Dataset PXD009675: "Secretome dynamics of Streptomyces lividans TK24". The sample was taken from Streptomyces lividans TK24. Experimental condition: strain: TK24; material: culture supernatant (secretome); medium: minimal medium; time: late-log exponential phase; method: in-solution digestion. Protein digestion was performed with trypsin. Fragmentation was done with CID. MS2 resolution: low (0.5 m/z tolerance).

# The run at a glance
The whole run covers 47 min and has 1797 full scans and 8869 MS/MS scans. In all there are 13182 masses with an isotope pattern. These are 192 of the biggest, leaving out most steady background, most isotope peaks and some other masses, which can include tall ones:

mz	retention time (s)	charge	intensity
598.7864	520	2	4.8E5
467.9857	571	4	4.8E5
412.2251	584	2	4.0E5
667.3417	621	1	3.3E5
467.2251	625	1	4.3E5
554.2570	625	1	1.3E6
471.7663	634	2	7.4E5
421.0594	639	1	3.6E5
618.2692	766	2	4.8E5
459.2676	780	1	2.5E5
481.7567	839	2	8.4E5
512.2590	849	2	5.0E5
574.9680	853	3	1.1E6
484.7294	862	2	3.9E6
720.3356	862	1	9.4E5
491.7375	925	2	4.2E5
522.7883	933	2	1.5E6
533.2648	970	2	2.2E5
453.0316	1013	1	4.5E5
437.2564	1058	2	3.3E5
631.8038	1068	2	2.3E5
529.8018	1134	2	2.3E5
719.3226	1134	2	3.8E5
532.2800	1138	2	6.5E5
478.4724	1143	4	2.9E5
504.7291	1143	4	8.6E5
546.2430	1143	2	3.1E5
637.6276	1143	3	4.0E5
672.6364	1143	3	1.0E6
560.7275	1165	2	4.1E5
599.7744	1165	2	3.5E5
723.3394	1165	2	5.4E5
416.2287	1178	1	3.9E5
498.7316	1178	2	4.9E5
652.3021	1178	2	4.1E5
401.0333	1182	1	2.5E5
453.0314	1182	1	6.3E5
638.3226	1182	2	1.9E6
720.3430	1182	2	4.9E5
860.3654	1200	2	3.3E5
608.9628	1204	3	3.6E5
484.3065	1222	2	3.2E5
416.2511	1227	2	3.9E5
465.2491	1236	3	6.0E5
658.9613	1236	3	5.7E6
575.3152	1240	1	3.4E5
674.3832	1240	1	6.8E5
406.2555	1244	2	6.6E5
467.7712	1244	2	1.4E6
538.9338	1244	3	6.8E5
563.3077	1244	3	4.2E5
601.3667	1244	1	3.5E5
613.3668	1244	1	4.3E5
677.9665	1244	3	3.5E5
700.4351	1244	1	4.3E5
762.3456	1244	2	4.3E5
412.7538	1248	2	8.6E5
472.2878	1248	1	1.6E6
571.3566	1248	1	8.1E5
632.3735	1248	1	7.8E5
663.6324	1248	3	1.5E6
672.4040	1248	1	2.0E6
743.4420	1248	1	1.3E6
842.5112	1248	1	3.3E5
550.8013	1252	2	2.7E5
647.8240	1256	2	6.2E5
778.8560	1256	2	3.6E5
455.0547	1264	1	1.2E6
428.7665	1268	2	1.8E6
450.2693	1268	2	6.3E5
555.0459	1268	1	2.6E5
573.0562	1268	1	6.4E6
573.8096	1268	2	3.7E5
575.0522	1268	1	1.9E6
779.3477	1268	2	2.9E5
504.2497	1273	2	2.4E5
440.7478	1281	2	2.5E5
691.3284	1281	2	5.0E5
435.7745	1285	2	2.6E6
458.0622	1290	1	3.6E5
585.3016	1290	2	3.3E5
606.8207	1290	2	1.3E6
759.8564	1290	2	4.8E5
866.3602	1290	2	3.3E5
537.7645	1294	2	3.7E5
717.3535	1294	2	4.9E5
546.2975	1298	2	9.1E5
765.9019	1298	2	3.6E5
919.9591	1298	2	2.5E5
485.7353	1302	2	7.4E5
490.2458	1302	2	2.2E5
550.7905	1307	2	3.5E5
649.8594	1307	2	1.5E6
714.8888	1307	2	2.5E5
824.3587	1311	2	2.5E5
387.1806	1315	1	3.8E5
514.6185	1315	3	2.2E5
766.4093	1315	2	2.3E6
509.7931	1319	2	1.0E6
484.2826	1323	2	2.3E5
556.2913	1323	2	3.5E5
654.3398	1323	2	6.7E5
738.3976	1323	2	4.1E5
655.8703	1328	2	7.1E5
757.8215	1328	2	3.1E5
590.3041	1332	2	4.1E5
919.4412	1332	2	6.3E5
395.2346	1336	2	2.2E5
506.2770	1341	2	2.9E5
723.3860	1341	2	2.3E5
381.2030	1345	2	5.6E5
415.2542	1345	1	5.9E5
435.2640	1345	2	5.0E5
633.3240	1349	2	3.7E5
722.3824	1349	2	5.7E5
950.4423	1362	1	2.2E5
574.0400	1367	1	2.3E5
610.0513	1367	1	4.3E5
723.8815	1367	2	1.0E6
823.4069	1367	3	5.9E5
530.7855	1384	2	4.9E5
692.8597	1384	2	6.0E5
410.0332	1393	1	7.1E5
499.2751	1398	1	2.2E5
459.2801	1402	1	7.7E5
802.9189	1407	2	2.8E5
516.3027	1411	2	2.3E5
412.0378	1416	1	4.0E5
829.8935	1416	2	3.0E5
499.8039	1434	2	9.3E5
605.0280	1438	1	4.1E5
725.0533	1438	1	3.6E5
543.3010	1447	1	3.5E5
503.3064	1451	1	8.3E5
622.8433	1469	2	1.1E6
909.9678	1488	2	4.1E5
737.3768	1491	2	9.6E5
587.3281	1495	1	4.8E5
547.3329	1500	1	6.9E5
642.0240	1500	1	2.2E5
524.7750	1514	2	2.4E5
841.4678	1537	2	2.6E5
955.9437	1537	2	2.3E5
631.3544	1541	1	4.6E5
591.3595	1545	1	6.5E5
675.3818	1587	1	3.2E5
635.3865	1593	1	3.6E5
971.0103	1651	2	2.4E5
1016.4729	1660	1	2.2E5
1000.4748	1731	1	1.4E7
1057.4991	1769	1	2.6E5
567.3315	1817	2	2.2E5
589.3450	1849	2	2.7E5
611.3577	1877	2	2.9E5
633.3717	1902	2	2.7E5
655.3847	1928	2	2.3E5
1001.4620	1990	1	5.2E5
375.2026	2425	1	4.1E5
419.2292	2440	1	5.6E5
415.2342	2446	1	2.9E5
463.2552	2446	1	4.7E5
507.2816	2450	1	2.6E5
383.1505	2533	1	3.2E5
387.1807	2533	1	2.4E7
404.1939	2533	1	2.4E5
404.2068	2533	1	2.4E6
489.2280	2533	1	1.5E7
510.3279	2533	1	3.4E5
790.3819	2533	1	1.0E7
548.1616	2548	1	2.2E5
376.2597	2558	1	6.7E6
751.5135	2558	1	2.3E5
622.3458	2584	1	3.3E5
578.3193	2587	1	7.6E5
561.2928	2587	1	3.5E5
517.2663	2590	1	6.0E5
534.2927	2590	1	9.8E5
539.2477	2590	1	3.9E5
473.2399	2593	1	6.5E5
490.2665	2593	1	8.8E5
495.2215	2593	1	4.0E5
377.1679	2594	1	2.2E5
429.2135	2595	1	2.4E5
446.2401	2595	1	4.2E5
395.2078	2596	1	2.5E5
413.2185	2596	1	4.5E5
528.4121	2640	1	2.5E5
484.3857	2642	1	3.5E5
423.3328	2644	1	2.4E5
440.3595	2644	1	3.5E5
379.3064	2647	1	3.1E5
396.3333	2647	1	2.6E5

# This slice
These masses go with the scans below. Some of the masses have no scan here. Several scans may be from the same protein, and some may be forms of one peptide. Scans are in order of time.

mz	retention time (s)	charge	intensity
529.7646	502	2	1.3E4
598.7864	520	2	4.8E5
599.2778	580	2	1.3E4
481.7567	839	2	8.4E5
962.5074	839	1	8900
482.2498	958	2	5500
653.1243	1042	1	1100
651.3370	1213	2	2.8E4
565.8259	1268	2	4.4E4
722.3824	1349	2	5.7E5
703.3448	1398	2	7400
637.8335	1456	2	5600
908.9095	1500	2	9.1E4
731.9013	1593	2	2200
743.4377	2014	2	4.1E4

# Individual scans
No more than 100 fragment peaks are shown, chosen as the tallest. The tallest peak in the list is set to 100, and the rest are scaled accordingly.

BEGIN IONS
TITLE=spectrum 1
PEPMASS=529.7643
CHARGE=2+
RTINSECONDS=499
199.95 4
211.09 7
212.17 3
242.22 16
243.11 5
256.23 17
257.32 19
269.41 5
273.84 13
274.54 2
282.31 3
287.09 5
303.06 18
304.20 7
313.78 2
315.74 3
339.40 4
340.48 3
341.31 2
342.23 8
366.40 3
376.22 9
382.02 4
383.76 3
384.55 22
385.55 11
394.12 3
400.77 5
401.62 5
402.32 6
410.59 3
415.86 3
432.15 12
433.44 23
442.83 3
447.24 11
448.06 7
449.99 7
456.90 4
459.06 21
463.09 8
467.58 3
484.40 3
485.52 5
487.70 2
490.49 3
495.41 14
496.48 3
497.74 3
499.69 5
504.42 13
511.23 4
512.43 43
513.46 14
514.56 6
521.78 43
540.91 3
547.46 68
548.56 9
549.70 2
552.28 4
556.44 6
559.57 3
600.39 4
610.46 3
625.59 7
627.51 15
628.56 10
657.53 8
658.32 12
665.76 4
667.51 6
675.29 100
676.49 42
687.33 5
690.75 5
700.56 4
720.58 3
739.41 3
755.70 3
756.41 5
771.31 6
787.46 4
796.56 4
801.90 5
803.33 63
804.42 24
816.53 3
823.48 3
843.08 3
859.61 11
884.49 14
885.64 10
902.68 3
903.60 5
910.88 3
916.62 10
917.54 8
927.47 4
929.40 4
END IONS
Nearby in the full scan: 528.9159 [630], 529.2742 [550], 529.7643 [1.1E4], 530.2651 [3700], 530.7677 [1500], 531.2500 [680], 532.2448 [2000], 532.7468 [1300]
Possible identities:
1. AALQQDEQR - 99%
Fragment matches: y_5 (675.29), y_4 (547.46), y_6 (803.33), b_5 (512.43), y_5 13C (676.49), y_6 13C (804.42), y_7²⁺ (459.06), y_2 (303.06), b_3 (256.23), b_6 (627.51), b_5 13C (513.46), b_8 (884.49), b_5-NH3 (495.41), y_5-NH3 (658.32), y_3 (432.15), y_7 (916.62), y_4 13C (548.56), b_7 (756.41), b_5-NH3 13C (496.48), b_7-NH3 (739.41)

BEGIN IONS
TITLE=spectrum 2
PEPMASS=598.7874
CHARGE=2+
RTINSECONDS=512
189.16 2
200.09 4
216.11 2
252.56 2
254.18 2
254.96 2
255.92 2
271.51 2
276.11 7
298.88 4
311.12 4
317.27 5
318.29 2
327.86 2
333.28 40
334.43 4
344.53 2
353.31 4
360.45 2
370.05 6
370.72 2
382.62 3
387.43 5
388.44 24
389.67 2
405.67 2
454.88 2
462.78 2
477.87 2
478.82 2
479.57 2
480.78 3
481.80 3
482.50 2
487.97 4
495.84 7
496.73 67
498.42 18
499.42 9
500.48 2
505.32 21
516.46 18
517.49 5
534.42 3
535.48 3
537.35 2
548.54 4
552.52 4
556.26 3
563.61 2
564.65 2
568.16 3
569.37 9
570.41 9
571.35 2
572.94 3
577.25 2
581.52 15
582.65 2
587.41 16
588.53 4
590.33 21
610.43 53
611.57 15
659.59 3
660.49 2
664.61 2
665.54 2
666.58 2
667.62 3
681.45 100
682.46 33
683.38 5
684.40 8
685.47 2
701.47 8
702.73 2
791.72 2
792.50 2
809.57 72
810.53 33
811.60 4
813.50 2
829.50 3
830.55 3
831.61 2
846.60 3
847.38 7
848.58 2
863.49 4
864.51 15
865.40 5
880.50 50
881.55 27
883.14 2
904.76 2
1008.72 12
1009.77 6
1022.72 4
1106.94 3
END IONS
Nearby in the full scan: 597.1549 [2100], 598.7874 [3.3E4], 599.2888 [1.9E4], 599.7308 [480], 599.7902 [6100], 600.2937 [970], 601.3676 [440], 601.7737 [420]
Possible identities:
1. TSQAQANYGTR - 99%
Fragment matches: y_6 (681.45), y_7 (809.57), y_5 (610.43), y_8 (880.50), y_3 (333.28), y_7 13C (810.53), y_6 13C (682.46), y_8 13C (881.55), b_4 (388.44), b_5-H2O (498.42), b_5 (516.46), b_6 (587.41), y_5 13C (611.57), b_8 (864.51), y_9 (1008.72), b_6-NH3 (570.41), b_6-H2O (569.37), b_7 (701.47), b_7-NH3 (684.40), y_9 13C (1009.77), b_5 13C (517.49), b_8 13C (865.40), b_3 (317.27), b_6 13C (588.53), b_10 (1022.72), y_8-NH3 (863.49), b_8-H2O (846.60), b_7-NH3 13C (685.47), b_2 (189.16), b_6-NH3 13C (571.35)

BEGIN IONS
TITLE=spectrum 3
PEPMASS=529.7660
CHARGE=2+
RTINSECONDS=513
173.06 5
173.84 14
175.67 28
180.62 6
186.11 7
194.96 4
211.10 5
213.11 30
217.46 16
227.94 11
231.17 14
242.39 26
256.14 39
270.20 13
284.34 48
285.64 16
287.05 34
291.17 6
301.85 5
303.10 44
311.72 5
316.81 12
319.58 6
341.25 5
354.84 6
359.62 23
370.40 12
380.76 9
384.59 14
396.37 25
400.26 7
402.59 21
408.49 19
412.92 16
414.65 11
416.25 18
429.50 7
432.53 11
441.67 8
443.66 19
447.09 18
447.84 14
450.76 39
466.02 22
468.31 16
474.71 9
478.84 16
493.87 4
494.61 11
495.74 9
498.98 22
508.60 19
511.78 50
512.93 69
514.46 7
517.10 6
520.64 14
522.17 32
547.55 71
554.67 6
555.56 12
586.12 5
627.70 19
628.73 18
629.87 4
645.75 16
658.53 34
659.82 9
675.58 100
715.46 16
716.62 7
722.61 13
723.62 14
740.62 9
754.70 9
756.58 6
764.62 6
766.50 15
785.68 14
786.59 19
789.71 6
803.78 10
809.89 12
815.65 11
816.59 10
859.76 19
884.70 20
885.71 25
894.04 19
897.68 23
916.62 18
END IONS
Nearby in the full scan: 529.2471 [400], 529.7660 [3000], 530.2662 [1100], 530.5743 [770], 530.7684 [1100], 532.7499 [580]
Same precursor as scan 1 and at about the same time. Shared peaks include that scan's b_6, b_7, b_8, y_3, y_4, y_5, y_6 and y_7.
Possible identities:
1. AALQQDEQR - 99%
Fragment matches: y_5 (675.58), y_4 (547.55), b_3 (256.14), y_6²⁺ (402.59), b_8 (884.70), b_6 (627.70), y_7 (916.62), b_4 (384.59), y_3 (432.53), y_8²⁺ or b_5-H2O (494.61), y_6 (803.78), b_7 (756.58)

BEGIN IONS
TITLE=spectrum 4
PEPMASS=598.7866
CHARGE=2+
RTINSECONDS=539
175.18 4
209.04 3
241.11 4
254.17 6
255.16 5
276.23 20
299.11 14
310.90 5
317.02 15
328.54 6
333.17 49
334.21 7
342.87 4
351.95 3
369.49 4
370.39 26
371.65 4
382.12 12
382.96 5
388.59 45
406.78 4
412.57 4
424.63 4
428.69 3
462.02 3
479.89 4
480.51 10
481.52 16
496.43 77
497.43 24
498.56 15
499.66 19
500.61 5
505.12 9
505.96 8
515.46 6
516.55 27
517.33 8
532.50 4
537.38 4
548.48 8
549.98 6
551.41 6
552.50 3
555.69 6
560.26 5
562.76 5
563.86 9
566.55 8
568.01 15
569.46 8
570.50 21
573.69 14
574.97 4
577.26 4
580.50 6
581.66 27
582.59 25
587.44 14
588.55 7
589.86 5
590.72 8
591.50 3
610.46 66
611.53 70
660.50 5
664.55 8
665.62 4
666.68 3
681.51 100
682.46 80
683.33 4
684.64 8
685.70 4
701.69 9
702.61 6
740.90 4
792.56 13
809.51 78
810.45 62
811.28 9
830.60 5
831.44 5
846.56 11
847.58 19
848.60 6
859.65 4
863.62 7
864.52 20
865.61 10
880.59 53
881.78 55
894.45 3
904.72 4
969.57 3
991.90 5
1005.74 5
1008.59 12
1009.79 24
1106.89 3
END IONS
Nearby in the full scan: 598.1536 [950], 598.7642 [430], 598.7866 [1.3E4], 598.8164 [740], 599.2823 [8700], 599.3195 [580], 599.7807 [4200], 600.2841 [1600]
Same precursor as scan 2 and at about the same time. Recurring here: scan 2's b_6, b_8, y_3, y_5, y_6, y_7, y_8 and y_9.
Possible identities:
1. TSQAQANYGTR - 99%
Fragment matches: y_6 (681.51), y_7 (809.51), y_4 (496.43), y_5 (610.46), y_8 (880.59), y_3 (333.17), b_4-H2O (370.39), y_4 13C (497.43), b_6-NH3 (570.50), y_2 (276.23), b_8 (864.52), b_8-NH3 (847.58), b_6 (587.44), y_7-NH3 (792.56), y_9 (1008.59), b_8-H2O (846.56), b_8 13C (865.61), y_9²⁺ (505.12), y_10²⁺ (548.48), b_6-H2O (569.46), y_6-NH3 (664.55), y_8-NH3 (863.62), b_6 13C (588.55), b_8-NH3 13C (848.60), y_6-NH3 13C (665.62), y_1 (175.18)

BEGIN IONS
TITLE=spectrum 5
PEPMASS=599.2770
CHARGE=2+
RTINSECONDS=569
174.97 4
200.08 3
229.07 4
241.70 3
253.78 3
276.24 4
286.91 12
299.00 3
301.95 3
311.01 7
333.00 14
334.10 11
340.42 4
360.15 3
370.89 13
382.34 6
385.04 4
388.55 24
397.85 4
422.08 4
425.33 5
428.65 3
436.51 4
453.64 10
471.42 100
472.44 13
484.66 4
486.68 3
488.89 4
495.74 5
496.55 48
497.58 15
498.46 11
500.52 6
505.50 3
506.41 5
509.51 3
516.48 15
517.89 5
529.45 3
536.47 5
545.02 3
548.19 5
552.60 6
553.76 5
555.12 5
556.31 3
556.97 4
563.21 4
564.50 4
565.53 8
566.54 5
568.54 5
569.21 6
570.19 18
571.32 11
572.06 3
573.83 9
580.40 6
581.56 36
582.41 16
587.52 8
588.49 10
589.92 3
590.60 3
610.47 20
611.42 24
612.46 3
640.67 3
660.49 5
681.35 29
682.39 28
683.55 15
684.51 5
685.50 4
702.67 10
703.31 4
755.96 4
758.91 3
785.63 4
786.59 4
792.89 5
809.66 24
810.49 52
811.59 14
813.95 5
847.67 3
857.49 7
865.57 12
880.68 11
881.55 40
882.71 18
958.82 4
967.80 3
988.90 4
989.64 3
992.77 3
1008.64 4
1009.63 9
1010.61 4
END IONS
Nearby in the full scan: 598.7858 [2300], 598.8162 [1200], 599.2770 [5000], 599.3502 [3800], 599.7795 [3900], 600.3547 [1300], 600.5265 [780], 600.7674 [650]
Relative to scan 2, the neutral mass is about 0.98 Da heavier. Recurring here: that scan's b_4, b_5 and b_6.
Possible identities:
1. TSQAQAN[+0.9840]YGTR - 95%
Fragment matches: y_7 (810.49), y_4 (496.55), y_8 (881.55), y_5 (611.42), b_4 (388.55), y_8 13C (882.71), b_5 (516.48), y_4 13C (497.58), y_7 13C (811.59), b_8 (865.57), b_7 (702.67), y_9 (1009.63), b_6 (587.52), y_2 (276.24), y_9 13C (1010.61), y_5 13C (612.46)

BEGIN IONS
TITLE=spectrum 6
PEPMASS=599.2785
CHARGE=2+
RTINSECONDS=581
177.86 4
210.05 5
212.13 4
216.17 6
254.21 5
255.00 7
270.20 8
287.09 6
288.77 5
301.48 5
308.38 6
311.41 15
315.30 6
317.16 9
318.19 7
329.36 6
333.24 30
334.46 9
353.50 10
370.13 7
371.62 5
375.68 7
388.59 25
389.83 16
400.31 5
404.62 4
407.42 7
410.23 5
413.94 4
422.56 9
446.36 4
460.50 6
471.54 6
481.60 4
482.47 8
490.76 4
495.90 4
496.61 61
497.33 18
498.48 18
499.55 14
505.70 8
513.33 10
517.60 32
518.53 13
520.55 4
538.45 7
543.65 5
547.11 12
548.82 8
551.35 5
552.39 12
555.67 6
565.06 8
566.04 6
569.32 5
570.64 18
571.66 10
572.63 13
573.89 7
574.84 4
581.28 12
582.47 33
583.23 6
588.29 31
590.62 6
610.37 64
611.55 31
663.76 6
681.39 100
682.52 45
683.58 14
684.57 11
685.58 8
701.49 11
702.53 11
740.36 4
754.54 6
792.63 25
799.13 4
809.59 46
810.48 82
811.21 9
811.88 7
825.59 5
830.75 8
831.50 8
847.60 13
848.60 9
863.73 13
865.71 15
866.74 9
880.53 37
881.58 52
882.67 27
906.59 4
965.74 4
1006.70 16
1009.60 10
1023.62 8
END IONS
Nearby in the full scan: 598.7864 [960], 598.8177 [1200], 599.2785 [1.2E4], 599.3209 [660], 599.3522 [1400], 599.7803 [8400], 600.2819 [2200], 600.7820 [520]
Same precursor as scan 5 and at about the same time. A modification may sit on another residue here, which would move the fragments between the two sites. The peaks in common include that scan's y_7, y_8 and y_9.
Possible identities:
1. TSQAQ[+0.9840]ANYGTR - 90%
2. TSQ[+0.9840]AQANYGTR - 5%
These differ only in where the modification sits.
Fragment matches (best match): y_6 (681.39), y_7 (810.48), y_5 (610.37), y_4 or y_9-H2O²⁺ (496.61), y_8 (881.58), y_6 13C (682.52), y_5 13C (611.55), b_6 (588.29), y_3 (333.24), y_8 13C (882.67), b_8-H2O (847.60), y_9 (1009.60), b_8-H2O 13C (848.60), b_3 (317.16), b_10 (1023.62), y_3-H2O (315.30)

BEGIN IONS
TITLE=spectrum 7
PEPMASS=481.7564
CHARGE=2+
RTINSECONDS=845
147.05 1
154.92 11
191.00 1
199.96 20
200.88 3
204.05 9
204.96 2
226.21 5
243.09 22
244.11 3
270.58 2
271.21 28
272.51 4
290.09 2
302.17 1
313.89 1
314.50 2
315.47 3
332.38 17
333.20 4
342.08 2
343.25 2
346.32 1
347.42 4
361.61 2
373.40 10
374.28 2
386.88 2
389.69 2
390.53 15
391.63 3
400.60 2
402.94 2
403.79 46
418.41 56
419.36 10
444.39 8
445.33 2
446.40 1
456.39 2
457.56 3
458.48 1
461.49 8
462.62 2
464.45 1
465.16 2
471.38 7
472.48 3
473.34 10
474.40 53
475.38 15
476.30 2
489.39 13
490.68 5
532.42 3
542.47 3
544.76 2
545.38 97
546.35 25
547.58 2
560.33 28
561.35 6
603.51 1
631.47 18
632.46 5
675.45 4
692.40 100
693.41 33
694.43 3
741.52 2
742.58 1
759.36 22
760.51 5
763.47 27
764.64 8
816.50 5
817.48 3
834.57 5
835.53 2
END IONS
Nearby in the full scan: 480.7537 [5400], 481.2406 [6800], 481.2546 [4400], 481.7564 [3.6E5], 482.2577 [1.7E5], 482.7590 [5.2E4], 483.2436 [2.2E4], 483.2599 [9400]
Possible identities:
1. AGAAFAAAQGK - 99%
Fragment matches: y_7 (692.40), y_6 (545.38), b_5 (418.41), y_5 (474.40), y_7 13C (693.41), b_7 (560.33), b_4 (271.21), y_8 (763.47), y_6 13C (546.35), a_4 (243.09), b_9 (759.36), b_3 (199.96), b_8 (631.47), y_3 (332.38), y_5 13C (475.38), b_6 (489.39), b_5 13C (419.36), y_2 (204.05), y_8 13C (764.64), b_6-H2O (471.38), b_7 13C (561.35), b_8 13C (632.46), b_10 (816.50), b_9 13C (760.51), y_9 (834.57), y_7-NH3 (675.45), b_7-H2O (542.47), b_6-H2O 13C (472.48), b_9-H2O (741.52), y_9 13C (835.53), b_9-H2O 13C (742.58)

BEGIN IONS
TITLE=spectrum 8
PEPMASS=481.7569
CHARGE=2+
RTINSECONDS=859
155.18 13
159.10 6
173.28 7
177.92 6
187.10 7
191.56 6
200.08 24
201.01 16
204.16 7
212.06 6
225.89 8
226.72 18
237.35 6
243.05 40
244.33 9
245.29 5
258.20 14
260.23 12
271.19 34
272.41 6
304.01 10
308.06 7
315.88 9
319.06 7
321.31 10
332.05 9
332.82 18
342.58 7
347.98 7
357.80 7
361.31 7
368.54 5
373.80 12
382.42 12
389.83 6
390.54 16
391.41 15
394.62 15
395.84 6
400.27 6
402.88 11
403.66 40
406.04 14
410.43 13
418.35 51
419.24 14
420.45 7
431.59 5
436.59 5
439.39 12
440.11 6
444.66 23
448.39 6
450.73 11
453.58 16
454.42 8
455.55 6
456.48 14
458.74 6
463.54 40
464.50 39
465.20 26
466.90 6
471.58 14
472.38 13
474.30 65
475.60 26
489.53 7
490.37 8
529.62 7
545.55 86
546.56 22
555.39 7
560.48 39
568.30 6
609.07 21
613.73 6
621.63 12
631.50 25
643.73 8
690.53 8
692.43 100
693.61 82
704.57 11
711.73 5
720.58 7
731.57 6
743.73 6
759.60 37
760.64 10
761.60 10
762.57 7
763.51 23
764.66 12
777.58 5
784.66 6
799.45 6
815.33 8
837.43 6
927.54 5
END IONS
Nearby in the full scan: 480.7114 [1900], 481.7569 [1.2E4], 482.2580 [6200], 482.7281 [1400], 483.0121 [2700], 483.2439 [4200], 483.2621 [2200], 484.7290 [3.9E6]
Same precursor as scan 7 and at about the same time. Shared peaks include that scan's b_7, b_8, b_9, y_2, y_5, y_6, y_7 and y_8.
Possible identities:
1. AGAAFAAAQGK - 99%
Fragment matches: y_7 (692.43), y_6 (545.55), y_5 (474.30), b_5 (418.35), b_7 (560.48), b_9 (759.60), b_4 (271.19), b_8 (631.50), b_3 (200.08), y_8 (763.51), y_6 13C (546.56), b_5 13C (419.24), y_8²⁺ (382.42), y_8 13C (764.66), b_9 13C (760.64), b_6 (489.53), y_2 (204.16), b_10-NH3 (799.45), b_5-H2O (400.27)

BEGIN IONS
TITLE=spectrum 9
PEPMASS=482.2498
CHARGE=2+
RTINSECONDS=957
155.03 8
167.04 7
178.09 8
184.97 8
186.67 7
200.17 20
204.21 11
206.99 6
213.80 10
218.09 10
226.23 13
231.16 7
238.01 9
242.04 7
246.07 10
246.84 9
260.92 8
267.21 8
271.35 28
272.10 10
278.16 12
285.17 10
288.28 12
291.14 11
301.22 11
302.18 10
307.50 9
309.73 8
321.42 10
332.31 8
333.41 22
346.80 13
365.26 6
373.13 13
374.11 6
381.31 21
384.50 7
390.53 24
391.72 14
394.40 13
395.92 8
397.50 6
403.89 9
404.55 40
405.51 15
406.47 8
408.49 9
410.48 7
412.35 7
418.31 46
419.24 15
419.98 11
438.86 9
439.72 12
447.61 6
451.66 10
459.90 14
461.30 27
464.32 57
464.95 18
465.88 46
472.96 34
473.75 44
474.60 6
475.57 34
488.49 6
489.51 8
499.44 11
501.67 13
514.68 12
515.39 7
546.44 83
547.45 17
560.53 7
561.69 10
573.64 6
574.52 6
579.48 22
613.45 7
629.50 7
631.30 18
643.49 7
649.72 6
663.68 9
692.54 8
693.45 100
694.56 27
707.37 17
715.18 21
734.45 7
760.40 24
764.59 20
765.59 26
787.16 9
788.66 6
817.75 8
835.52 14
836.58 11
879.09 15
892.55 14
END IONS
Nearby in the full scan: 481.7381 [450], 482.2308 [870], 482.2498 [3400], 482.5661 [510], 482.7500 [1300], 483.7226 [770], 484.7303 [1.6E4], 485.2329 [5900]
Compared with scan 8, the neutral mass is about 0.99 Da heavier. Shared peaks include that scan's b_3, b_4, b_5, b_6, b_7 and y_2.
Possible identities:
1. AGAAFAAAQ[+0.9840]GK - 99%
Fragment matches: y_7 (693.45), y_6 (546.44), b_5 (418.31), y_4 (404.55), y_5 (475.57), precursor-H2O²⁺ (472.96), b_4 (271.35), y_7 13C (694.56), b_9 (760.40), y_3 (333.41), y_8 (764.59), b_3 (200.17), y_6 13C (547.45), b_5 13C (419.24), y_4 13C (405.51), y_9 (835.52), y_10 (892.55), y_2 (204.21), b_6 (489.51), b_8-H2O (613.45), b_7 (560.53)

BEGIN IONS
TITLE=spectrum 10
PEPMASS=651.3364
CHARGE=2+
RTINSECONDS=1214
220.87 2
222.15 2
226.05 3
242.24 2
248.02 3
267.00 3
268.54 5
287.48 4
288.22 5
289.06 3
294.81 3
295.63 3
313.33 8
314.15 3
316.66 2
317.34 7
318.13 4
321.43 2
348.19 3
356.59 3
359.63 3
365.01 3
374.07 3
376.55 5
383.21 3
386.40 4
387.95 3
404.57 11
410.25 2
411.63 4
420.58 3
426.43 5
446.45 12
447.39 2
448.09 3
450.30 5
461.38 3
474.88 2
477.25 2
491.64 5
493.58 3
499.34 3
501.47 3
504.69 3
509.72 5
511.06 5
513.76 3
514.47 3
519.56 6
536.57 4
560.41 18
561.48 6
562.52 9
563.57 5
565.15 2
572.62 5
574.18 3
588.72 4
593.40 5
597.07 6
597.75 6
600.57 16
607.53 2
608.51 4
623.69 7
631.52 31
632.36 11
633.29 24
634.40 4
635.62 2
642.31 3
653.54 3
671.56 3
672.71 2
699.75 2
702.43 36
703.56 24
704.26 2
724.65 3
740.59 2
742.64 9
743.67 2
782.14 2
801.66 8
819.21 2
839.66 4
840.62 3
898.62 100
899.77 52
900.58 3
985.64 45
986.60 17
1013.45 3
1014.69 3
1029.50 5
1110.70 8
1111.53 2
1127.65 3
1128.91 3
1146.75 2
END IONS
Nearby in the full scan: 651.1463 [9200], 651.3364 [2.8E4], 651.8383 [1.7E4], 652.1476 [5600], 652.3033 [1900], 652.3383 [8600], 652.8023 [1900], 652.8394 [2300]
Possible identities:
1. VGC[+57.0215]SPVAANSALR - 99%
Fragment matches: y_9 (898.62), y_9 13C (899.77), y_10 (985.64), y_7 (702.43), y_6 (631.52), y_5 (560.41), y_10 13C (986.60), b_6 (600.57), y_4 (446.45), b_4 (404.57), y_6 13C (632.36), b_8 (742.64), y_8 (801.66), b_12-NH3 (1110.70), b_3 (317.34), y_5 13C (561.48), b_4-H2O (386.40), b_11 (1014.69), b_5 (501.47), b_7 (671.56), b_7-H2O (653.54), b_12-NH3 13C (1111.53), y_4 13C (447.39), b_8 13C (743.67)

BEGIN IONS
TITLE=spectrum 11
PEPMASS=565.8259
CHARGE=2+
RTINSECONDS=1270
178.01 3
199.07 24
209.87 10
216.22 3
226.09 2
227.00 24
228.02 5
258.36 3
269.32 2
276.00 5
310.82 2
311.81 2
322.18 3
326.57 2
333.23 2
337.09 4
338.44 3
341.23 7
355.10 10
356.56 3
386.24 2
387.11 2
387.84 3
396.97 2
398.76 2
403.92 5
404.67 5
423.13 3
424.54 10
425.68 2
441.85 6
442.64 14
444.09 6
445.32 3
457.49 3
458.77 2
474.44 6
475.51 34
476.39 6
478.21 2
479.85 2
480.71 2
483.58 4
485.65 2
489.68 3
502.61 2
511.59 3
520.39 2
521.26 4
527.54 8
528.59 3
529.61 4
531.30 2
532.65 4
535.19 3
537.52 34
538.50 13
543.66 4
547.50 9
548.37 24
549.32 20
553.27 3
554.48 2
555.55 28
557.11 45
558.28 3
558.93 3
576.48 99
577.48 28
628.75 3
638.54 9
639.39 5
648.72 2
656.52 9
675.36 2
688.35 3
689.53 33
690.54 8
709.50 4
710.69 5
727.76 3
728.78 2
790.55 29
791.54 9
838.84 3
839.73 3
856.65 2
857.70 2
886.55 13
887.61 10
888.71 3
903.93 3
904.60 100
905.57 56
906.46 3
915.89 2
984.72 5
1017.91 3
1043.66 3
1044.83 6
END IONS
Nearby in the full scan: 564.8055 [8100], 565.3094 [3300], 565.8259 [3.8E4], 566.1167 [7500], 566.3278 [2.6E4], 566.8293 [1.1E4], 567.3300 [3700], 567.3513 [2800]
Possible identities:
1. LLNTLTAQEK - 99%
Fragment matches: y_8 (904.60), y_5 (576.48), y_8 13C (905.57), precursor-H2O²⁺ (557.11), b_5-H2O (537.52), y_4 (475.51), y_6 (689.53), y_7 (790.55), b_5 (555.55), y_5 13C (577.48), a_2 (199.07), b_4 (442.64), y_8-H2O (886.55), b_4-H2O (424.54), b_6 (656.52), b_6-H2O (638.54), y_7 13C (791.54), y_6 13C (690.54), b_3 (341.23), y_4 13C (476.39), b_9 (984.72), b_7-H2O (709.50), b_4-H2O 13C (425.68)

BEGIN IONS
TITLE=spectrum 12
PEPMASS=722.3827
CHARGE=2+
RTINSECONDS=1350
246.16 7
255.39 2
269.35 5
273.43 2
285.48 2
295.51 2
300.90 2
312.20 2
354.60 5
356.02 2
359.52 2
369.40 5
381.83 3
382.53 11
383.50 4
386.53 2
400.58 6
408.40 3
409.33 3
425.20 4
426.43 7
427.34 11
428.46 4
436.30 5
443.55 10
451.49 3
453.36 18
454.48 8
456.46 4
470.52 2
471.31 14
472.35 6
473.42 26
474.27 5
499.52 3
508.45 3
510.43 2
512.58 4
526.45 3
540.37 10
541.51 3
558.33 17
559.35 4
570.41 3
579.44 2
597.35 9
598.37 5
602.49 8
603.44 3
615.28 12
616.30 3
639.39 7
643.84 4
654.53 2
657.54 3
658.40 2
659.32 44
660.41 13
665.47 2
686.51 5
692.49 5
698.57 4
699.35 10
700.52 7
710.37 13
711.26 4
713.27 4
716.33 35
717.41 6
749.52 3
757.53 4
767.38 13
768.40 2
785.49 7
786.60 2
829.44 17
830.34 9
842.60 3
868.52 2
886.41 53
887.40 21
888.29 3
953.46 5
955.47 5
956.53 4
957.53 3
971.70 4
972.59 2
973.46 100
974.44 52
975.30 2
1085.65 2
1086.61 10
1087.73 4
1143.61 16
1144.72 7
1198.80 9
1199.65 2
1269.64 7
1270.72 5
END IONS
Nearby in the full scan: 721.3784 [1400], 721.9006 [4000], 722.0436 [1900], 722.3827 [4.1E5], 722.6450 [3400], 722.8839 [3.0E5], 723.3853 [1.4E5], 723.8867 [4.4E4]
Possible identities:
1. ASAAGISGLGGENIAR - 99%
Fragment matches: y_10 (973.46), y_9 (886.41), y_10 13C (974.44), y_6 (659.32), y_7 (716.33), y_4 (473.42), y_9 13C (887.40), b_6-H2O (453.36), y_8 (829.44), b_7 (558.33), y_12 (1143.61), b_6 (471.31), b_9-H2O (710.37), b_10-H2O (767.38), y_6 13C (660.41), b_8 (615.28), y_11 (1086.61), b_7-H2O (540.37), y_7-NH3 (699.35), b_14 (1198.80), y_8 13C (830.34), b_8-H2O (597.35), y_12 13C (1144.72), y_2 (246.16), b_10 (785.49), b_15 (1269.64), y_7 13C (717.41), b_12-H2O (953.46), y_10-H2O (955.47), y_4 13C (474.27), b_15 13C (1270.72), b_9-H2O 13C (711.26), b_7 13C (559.35), y_11 13C (1087.73), b_8 13C (616.30), b_7-H2O 13C (541.51), b_10 13C (786.60), b_14 13C (1199.65), y_9-H2O (868.52), b_13 (1085.65), b_10-H2O 13C (768.40)

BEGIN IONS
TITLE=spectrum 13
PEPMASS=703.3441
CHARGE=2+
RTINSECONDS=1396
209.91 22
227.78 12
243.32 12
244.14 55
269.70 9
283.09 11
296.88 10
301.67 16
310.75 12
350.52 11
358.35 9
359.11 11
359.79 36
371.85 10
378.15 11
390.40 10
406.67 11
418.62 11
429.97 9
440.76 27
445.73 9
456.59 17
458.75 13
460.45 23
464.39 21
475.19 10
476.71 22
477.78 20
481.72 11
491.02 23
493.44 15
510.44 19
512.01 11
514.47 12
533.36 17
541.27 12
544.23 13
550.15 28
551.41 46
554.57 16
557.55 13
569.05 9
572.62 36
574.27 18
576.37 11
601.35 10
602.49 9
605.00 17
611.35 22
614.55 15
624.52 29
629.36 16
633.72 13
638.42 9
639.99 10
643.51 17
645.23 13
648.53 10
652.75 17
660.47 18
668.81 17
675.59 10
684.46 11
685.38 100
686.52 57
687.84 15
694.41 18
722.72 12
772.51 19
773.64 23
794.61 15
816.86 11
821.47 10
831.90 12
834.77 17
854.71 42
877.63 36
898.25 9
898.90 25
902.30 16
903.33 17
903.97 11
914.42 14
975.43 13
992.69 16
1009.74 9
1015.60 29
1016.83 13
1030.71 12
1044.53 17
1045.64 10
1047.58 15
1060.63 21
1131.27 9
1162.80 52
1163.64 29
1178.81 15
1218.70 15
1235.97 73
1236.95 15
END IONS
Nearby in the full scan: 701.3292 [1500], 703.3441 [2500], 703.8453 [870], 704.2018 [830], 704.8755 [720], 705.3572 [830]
Possible identities:
1. AVGYLEEDGIDPK - 98%
Fragment matches: y_11 (1235.97), y_2 (244.14), b_11 (1162.80), b_8 (877.63), y_9 (1015.60), b_11 13C (1163.64), y_7 (773.64), b_10 (1047.58), y_11 13C (1236.95), y_10 (1178.81)

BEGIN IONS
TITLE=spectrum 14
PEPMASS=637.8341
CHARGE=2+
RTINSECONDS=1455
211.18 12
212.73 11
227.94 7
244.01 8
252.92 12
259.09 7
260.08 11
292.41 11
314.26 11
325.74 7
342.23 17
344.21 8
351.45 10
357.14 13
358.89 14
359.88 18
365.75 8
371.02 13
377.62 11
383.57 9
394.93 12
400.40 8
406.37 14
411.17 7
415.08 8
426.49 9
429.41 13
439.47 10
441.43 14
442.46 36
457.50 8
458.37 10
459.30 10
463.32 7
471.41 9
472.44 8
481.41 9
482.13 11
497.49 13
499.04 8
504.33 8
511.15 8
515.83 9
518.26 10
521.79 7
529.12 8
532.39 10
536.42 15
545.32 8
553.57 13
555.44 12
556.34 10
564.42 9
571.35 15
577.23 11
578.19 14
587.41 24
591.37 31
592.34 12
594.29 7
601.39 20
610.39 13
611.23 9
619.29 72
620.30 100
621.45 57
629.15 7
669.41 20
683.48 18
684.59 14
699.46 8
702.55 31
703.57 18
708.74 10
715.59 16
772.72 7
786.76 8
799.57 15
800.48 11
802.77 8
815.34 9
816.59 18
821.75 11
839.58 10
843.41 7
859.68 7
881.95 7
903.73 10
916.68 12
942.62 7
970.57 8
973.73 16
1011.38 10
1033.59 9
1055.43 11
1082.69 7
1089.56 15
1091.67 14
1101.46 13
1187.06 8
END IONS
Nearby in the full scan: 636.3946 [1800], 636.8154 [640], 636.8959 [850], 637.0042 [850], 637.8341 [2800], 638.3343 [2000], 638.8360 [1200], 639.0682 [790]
Possible identities:
1. VSDGTLDEVLAR - 99%
Fragment matches: b_5-H2O (442.46), y_6 (702.55), y_5 (587.41), y_6 13C (703.57), y_9 (973.73), b_8-H2O (799.57), y_4-NH3 (441.43), y_8 or b_9 (916.68), b_6-H2O (555.44), y_4 (458.37), b_11-H2O (1082.69), precursor-H2O²⁺ (629.15)

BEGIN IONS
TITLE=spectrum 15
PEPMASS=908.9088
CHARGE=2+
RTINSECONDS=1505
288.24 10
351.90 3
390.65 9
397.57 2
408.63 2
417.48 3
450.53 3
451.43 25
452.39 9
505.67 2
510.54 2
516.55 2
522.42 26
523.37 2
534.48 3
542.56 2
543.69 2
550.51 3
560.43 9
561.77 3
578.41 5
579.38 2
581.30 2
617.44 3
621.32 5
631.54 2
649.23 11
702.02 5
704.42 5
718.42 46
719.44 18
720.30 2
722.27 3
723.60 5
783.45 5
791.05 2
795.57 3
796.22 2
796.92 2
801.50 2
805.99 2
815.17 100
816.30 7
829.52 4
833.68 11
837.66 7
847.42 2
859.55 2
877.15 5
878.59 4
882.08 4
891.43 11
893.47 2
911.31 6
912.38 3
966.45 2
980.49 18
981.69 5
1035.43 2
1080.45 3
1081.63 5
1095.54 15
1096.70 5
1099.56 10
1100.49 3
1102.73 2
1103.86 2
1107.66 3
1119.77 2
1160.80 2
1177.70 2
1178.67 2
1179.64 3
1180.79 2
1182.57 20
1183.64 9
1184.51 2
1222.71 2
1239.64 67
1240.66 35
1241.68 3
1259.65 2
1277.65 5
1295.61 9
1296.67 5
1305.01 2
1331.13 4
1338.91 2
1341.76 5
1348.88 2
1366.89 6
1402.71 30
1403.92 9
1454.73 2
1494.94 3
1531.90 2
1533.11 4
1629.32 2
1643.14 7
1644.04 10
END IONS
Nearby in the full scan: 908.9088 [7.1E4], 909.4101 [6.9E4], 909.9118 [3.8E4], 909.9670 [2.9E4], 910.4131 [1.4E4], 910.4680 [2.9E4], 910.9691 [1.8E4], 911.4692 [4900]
Possible identities:
1. TSPEYGSDM[+15.9949]DPVAYLR - 99%
Fragment matches: y_14²⁺ (815.17), y_11 (1239.64), y_6 (718.42), y_11 13C (1240.66), y_12 (1402.71), y_4 (522.42), y_3 (451.43), y_10 (1182.57), y_8 (980.49), y_6 13C (719.44), y_9 (1095.54), y_7 (833.68), b_10 (1099.56), y_2 (288.24), y_3 13C (452.39), y_10 13C (1183.64), b_5-H2O (560.43), b_12 (1295.61), b_5 (578.41), b_12 13C (1296.67), y_9 13C (1096.70), y_5 (621.32), b_12-H2O (1277.65), b_7-H2O (704.42), y_12²⁺ (702.02), b_10 13C (1100.49), b_7 (722.27), b_6-H2O (617.44), b_5 13C (579.38), y_4 13C (523.37), b_9-H2O (966.45)

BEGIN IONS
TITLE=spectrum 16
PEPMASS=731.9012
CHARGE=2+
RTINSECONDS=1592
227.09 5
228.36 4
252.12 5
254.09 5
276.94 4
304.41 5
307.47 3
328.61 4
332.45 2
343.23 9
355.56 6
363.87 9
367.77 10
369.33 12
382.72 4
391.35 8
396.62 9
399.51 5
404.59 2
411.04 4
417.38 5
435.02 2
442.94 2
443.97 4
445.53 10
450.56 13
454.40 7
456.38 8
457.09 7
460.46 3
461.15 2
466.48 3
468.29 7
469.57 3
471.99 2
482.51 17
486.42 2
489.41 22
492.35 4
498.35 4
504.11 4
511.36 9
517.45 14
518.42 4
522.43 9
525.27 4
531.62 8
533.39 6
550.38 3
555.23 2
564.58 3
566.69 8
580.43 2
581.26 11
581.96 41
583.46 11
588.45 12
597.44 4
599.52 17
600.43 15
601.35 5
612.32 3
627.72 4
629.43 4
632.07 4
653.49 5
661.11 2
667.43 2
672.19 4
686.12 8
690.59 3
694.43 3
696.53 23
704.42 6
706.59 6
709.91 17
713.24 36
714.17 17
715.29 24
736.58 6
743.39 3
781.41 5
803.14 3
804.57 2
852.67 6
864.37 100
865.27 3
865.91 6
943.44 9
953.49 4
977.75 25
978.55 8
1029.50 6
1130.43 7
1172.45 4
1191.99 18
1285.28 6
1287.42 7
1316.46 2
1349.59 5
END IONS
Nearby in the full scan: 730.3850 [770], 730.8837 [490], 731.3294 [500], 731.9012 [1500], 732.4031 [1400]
Possible identities:
1. TVATLLPGAEFSTR - 45%
2. another sequence or form - 55%
Fragment matches: y_8 (864.37), y_9 (977.75), b_7 (696.53), y_9²⁺ (489.41), y_11 (1191.99), b_6 (599.52), y_9 13C (978.55), b_5-H2O (468.29), b_10 (953.49), y_4-H2O (492.35), y_8 13C (865.27), b_5 (486.42)

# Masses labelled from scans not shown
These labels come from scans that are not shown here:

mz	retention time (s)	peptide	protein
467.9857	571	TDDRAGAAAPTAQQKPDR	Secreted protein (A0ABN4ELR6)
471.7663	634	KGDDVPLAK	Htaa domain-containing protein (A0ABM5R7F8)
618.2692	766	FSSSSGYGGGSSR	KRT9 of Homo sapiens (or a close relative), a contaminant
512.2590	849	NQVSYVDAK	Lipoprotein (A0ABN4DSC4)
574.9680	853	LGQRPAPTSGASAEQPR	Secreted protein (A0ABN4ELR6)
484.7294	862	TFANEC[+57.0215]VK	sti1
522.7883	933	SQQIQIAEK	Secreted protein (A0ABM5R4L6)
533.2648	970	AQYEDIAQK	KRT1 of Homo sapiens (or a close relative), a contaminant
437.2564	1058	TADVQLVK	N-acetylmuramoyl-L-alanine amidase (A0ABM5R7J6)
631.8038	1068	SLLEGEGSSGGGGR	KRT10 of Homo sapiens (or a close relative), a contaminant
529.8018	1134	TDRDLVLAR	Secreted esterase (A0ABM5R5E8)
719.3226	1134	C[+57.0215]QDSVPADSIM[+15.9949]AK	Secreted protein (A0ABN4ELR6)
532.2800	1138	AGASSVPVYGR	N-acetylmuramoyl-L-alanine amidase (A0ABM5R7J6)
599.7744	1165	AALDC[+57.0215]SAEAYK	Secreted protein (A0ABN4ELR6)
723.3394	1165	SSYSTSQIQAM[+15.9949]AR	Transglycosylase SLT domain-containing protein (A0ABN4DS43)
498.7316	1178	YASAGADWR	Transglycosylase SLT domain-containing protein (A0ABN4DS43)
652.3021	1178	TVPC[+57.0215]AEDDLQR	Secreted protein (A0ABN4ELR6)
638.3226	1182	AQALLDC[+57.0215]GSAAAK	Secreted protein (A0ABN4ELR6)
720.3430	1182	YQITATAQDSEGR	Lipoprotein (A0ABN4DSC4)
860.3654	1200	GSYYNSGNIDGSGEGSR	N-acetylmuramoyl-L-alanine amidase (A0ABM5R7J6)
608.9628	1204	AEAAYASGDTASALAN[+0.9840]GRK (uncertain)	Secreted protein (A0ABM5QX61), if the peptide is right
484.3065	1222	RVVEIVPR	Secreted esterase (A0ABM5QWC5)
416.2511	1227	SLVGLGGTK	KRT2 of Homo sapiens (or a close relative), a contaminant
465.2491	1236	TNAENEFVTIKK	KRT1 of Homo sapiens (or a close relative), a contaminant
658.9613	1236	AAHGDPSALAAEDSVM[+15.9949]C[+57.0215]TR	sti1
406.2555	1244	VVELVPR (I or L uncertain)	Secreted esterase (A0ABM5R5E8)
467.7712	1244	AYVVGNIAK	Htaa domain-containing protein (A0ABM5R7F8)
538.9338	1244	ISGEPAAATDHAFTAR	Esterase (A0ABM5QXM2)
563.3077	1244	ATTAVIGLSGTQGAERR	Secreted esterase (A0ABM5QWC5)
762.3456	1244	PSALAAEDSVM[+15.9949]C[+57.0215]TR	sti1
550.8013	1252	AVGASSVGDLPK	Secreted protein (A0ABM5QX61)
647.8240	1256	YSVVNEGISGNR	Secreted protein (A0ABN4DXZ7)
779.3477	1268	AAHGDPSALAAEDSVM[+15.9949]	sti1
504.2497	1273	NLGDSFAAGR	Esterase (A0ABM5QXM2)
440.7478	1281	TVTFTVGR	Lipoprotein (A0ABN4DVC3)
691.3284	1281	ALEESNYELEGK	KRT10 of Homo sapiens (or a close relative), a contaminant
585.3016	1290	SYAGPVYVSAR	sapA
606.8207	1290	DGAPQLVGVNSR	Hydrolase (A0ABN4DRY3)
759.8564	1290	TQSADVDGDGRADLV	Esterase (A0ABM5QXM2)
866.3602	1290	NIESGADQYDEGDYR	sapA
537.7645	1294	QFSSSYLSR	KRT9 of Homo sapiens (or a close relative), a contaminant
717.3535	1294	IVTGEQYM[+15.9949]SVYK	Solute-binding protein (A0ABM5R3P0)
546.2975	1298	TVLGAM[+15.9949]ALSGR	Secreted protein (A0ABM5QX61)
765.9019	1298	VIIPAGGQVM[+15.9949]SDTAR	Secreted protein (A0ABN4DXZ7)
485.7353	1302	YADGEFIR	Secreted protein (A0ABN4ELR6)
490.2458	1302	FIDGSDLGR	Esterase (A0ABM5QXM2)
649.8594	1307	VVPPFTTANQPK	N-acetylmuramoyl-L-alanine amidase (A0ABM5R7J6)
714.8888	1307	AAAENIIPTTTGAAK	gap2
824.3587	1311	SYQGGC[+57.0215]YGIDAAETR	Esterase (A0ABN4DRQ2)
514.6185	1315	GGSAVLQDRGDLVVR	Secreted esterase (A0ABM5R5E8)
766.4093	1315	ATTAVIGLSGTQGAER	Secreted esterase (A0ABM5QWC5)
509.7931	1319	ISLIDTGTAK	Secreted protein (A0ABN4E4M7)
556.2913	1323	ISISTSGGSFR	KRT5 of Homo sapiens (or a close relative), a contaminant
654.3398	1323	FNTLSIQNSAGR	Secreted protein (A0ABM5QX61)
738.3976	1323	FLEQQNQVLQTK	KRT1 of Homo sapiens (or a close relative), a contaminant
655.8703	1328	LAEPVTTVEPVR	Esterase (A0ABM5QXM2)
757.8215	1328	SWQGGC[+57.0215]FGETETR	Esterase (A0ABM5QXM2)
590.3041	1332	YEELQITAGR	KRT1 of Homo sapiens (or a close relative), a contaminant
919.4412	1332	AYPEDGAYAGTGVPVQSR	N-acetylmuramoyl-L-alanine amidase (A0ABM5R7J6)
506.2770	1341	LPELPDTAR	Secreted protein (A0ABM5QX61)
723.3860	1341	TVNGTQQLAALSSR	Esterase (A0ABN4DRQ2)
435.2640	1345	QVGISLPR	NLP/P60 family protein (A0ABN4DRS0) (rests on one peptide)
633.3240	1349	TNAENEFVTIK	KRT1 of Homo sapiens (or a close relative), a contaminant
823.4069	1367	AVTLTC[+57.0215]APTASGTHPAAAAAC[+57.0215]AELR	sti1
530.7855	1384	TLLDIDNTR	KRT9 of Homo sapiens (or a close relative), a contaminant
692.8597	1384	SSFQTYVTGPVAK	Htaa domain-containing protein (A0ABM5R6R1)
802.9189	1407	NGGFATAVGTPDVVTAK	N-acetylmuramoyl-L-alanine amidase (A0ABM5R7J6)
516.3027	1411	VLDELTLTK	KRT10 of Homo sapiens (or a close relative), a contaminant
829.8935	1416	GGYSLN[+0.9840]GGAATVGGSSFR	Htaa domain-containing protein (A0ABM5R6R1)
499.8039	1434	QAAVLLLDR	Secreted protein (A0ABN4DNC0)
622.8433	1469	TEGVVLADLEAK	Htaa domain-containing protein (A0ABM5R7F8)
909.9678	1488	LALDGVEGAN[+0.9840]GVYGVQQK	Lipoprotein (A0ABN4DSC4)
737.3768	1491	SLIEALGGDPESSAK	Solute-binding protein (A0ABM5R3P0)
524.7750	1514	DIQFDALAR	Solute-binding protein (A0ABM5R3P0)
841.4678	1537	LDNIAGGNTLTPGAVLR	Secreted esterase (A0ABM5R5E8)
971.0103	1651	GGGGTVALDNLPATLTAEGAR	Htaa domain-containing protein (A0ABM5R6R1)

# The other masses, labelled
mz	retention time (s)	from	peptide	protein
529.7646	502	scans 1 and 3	AALQQDEQR	Secreted protein (A0ABN4E7D2)
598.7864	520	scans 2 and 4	TSQAQANYGTR	Secreted protein (A0ABN4E7D2)
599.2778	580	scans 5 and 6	TSQAQAN[+0.9840]YGTR	Secreted protein (A0ABN4E7D2)
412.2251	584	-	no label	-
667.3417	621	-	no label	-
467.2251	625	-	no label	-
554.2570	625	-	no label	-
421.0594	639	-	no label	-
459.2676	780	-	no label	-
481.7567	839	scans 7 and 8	AGAAFAAAQGK	Secreted protein (A0ABN4E7D2)
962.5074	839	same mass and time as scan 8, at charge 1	AGAAFAAAQGK	Secreted protein (A0ABN4E7D2)
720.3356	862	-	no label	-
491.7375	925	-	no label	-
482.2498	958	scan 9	AGAAFAAAQ[+0.9840]GK	Secreted protein (A0ABN4E7D2)
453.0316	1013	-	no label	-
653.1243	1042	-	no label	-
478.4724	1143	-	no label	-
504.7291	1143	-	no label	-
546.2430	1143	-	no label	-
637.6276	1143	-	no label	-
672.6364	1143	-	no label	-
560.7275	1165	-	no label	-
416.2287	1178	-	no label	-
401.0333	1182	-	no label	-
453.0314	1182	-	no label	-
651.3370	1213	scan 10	VGC[+57.0215]SPVAANSALR	Transmembrane protein (A0ABM5R0F7)
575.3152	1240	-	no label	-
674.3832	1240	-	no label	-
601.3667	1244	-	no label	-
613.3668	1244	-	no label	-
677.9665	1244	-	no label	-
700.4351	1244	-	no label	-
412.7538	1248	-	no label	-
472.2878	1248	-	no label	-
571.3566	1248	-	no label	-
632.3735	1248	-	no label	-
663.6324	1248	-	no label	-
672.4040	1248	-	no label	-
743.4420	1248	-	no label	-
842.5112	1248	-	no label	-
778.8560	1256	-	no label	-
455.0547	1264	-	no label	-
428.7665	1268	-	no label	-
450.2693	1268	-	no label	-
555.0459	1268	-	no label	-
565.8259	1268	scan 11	LLNTLTAQEK	Secreted protein (A0ABN4E7D2)
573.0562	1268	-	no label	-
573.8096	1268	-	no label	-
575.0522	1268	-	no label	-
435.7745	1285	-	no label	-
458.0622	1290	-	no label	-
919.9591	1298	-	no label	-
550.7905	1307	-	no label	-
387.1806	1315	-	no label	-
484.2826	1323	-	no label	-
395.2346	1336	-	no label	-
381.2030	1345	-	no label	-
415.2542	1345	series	probably an ethoxylated polymer, in a series 44.026 Da apart in neutral mass	-
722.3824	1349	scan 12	ASAAGISGLGGENIAR	Transmembrane protein (A0ABM5R0F7)
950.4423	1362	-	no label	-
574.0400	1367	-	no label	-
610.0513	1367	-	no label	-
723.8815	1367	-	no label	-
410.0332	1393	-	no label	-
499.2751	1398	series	probably an ethoxylated polymer, in a series 44.026 Da apart in neutral mass	-
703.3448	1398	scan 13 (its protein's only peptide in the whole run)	AVGYLEEDGIDPK	zwf2 (rests on one peptide)
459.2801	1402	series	probably an ethoxylated polymer, in a series 44.026 Da apart in neutral mass	-
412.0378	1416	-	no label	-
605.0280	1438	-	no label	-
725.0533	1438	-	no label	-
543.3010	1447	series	probably an ethoxylated polymer, in a series 44.026 Da apart in neutral mass	-
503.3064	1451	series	probably an ethoxylated polymer, in a series 44.026 Da apart in neutral mass	-
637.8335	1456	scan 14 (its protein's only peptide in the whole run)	VSDGTLDEVLAR	Lipoprotein (A0ABM5QUB4) (rests on one peptide)
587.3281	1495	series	probably an ethoxylated polymer, in a series 44.026 Da apart in neutral mass	-
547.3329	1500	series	probably an ethoxylated polymer, in a series 44.026 Da apart in neutral mass	-
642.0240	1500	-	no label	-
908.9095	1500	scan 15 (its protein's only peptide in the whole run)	TSPEYGSDM[+15.9949]DPVAYLR	Peptidase (A0ABN4DQE2) (rests on one peptide)
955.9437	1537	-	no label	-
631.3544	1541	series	probably an ethoxylated polymer, in a series 44.026 Da apart in neutral mass	-
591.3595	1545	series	probably an ethoxylated polymer, in a series 44.026 Da apart in neutral mass	-
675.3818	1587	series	probably an ethoxylated polymer, in a series 44.026 Da apart in neutral mass	-
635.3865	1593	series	probably an ethoxylated polymer, in a series 44.026 Da apart in neutral mass	-
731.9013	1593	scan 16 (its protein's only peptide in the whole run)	TVATLLPGAEFSTR (only a guess)	hutI, if the peptide is right (rests on one peptide)
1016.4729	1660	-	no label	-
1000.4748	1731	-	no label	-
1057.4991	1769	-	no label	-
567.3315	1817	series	probably an ethoxylated polymer, in a series 44.026 Da apart in neutral mass	-
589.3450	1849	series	probably an ethoxylated polymer, in a series 44.026 Da apart in neutral mass	-
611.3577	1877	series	probably an ethoxylated polymer, in a series 44.026 Da apart in neutral mass	-
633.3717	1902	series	probably an ethoxylated polymer, in a series 44.026 Da apart in neutral mass	-
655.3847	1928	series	probably an ethoxylated polymer, in a series 44.026 Da apart in neutral mass	-
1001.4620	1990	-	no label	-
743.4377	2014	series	probably an ethoxylated polymer, in a series 44.026 Da apart in neutral mass	-
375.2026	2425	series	probably an ethoxylated polymer, in a series 44.026 Da apart in neutral mass	-
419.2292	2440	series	probably an ethoxylated polymer, in a series 44.026 Da apart in neutral mass	-
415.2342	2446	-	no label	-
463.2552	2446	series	probably an ethoxylated polymer, in a series 44.026 Da apart in neutral mass	-
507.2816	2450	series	probably an ethoxylated polymer, in a series 44.026 Da apart in neutral mass	-
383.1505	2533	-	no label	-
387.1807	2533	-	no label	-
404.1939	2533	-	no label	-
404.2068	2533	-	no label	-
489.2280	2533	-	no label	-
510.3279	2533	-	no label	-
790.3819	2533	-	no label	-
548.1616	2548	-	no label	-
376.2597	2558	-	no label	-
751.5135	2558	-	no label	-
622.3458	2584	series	probably an ethoxylated polymer, in a series 44.026 Da apart in neutral mass	-
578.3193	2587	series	probably an ethoxylated polymer, in a series 44.026 Da apart in neutral mass	-
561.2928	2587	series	probably an ethoxylated polymer, in a series 44.026 Da apart in neutral mass	-
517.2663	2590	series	probably an ethoxylated polymer, in a series 44.026 Da apart in neutral mass	-
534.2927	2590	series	probably an ethoxylated polymer, in a series 44.026 Da apart in neutral mass	-
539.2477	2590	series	probably an ethoxylated polymer, in a series 44.026 Da apart in neutral mass	-
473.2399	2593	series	probably an ethoxylated polymer, in a series 44.026 Da apart in neutral mass	-
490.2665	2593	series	probably an ethoxylated polymer, in a series 44.026 Da apart in neutral mass	-
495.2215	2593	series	probably an ethoxylated polymer, in a series 44.026 Da apart in neutral mass	-
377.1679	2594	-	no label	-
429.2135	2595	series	probably an ethoxylated polymer, in a series 44.026 Da apart in neutral mass	-
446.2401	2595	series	probably an ethoxylated polymer, in a series 44.026 Da apart in neutral mass	-
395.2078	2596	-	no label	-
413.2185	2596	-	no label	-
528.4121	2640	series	probably an ethoxylated polymer, in a series 44.026 Da apart in neutral mass	-
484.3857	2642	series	probably an ethoxylated polymer, in a series 44.026 Da apart in neutral mass	-
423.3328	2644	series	probably an ethoxylated polymer, in a series 44.026 Da apart in neutral mass	-
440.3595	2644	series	probably an ethoxylated polymer, in a series 44.026 Da apart in neutral mass	-
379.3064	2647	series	probably an ethoxylated polymer, in a series 44.026 Da apart in neutral mass	-
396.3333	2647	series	probably an ethoxylated polymer, in a series 44.026 Da apart in neutral mass	-

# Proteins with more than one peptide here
- Scans 1, 2, 3, 4, 5, 6, 7, 8, 9 and 11: 4 peptides of Secreted protein (SLIV_27025, A0ABN4E7D2). These scans cover residues 193-211, 233-243 and 278-288 of its 347 residues.
- Scans 10 and 12: 2 peptides of Transmembrane protein (SLIV_10600, A0ABM5R0F7). These scans cover residues 290-302 and 332-347 of its 396 residues.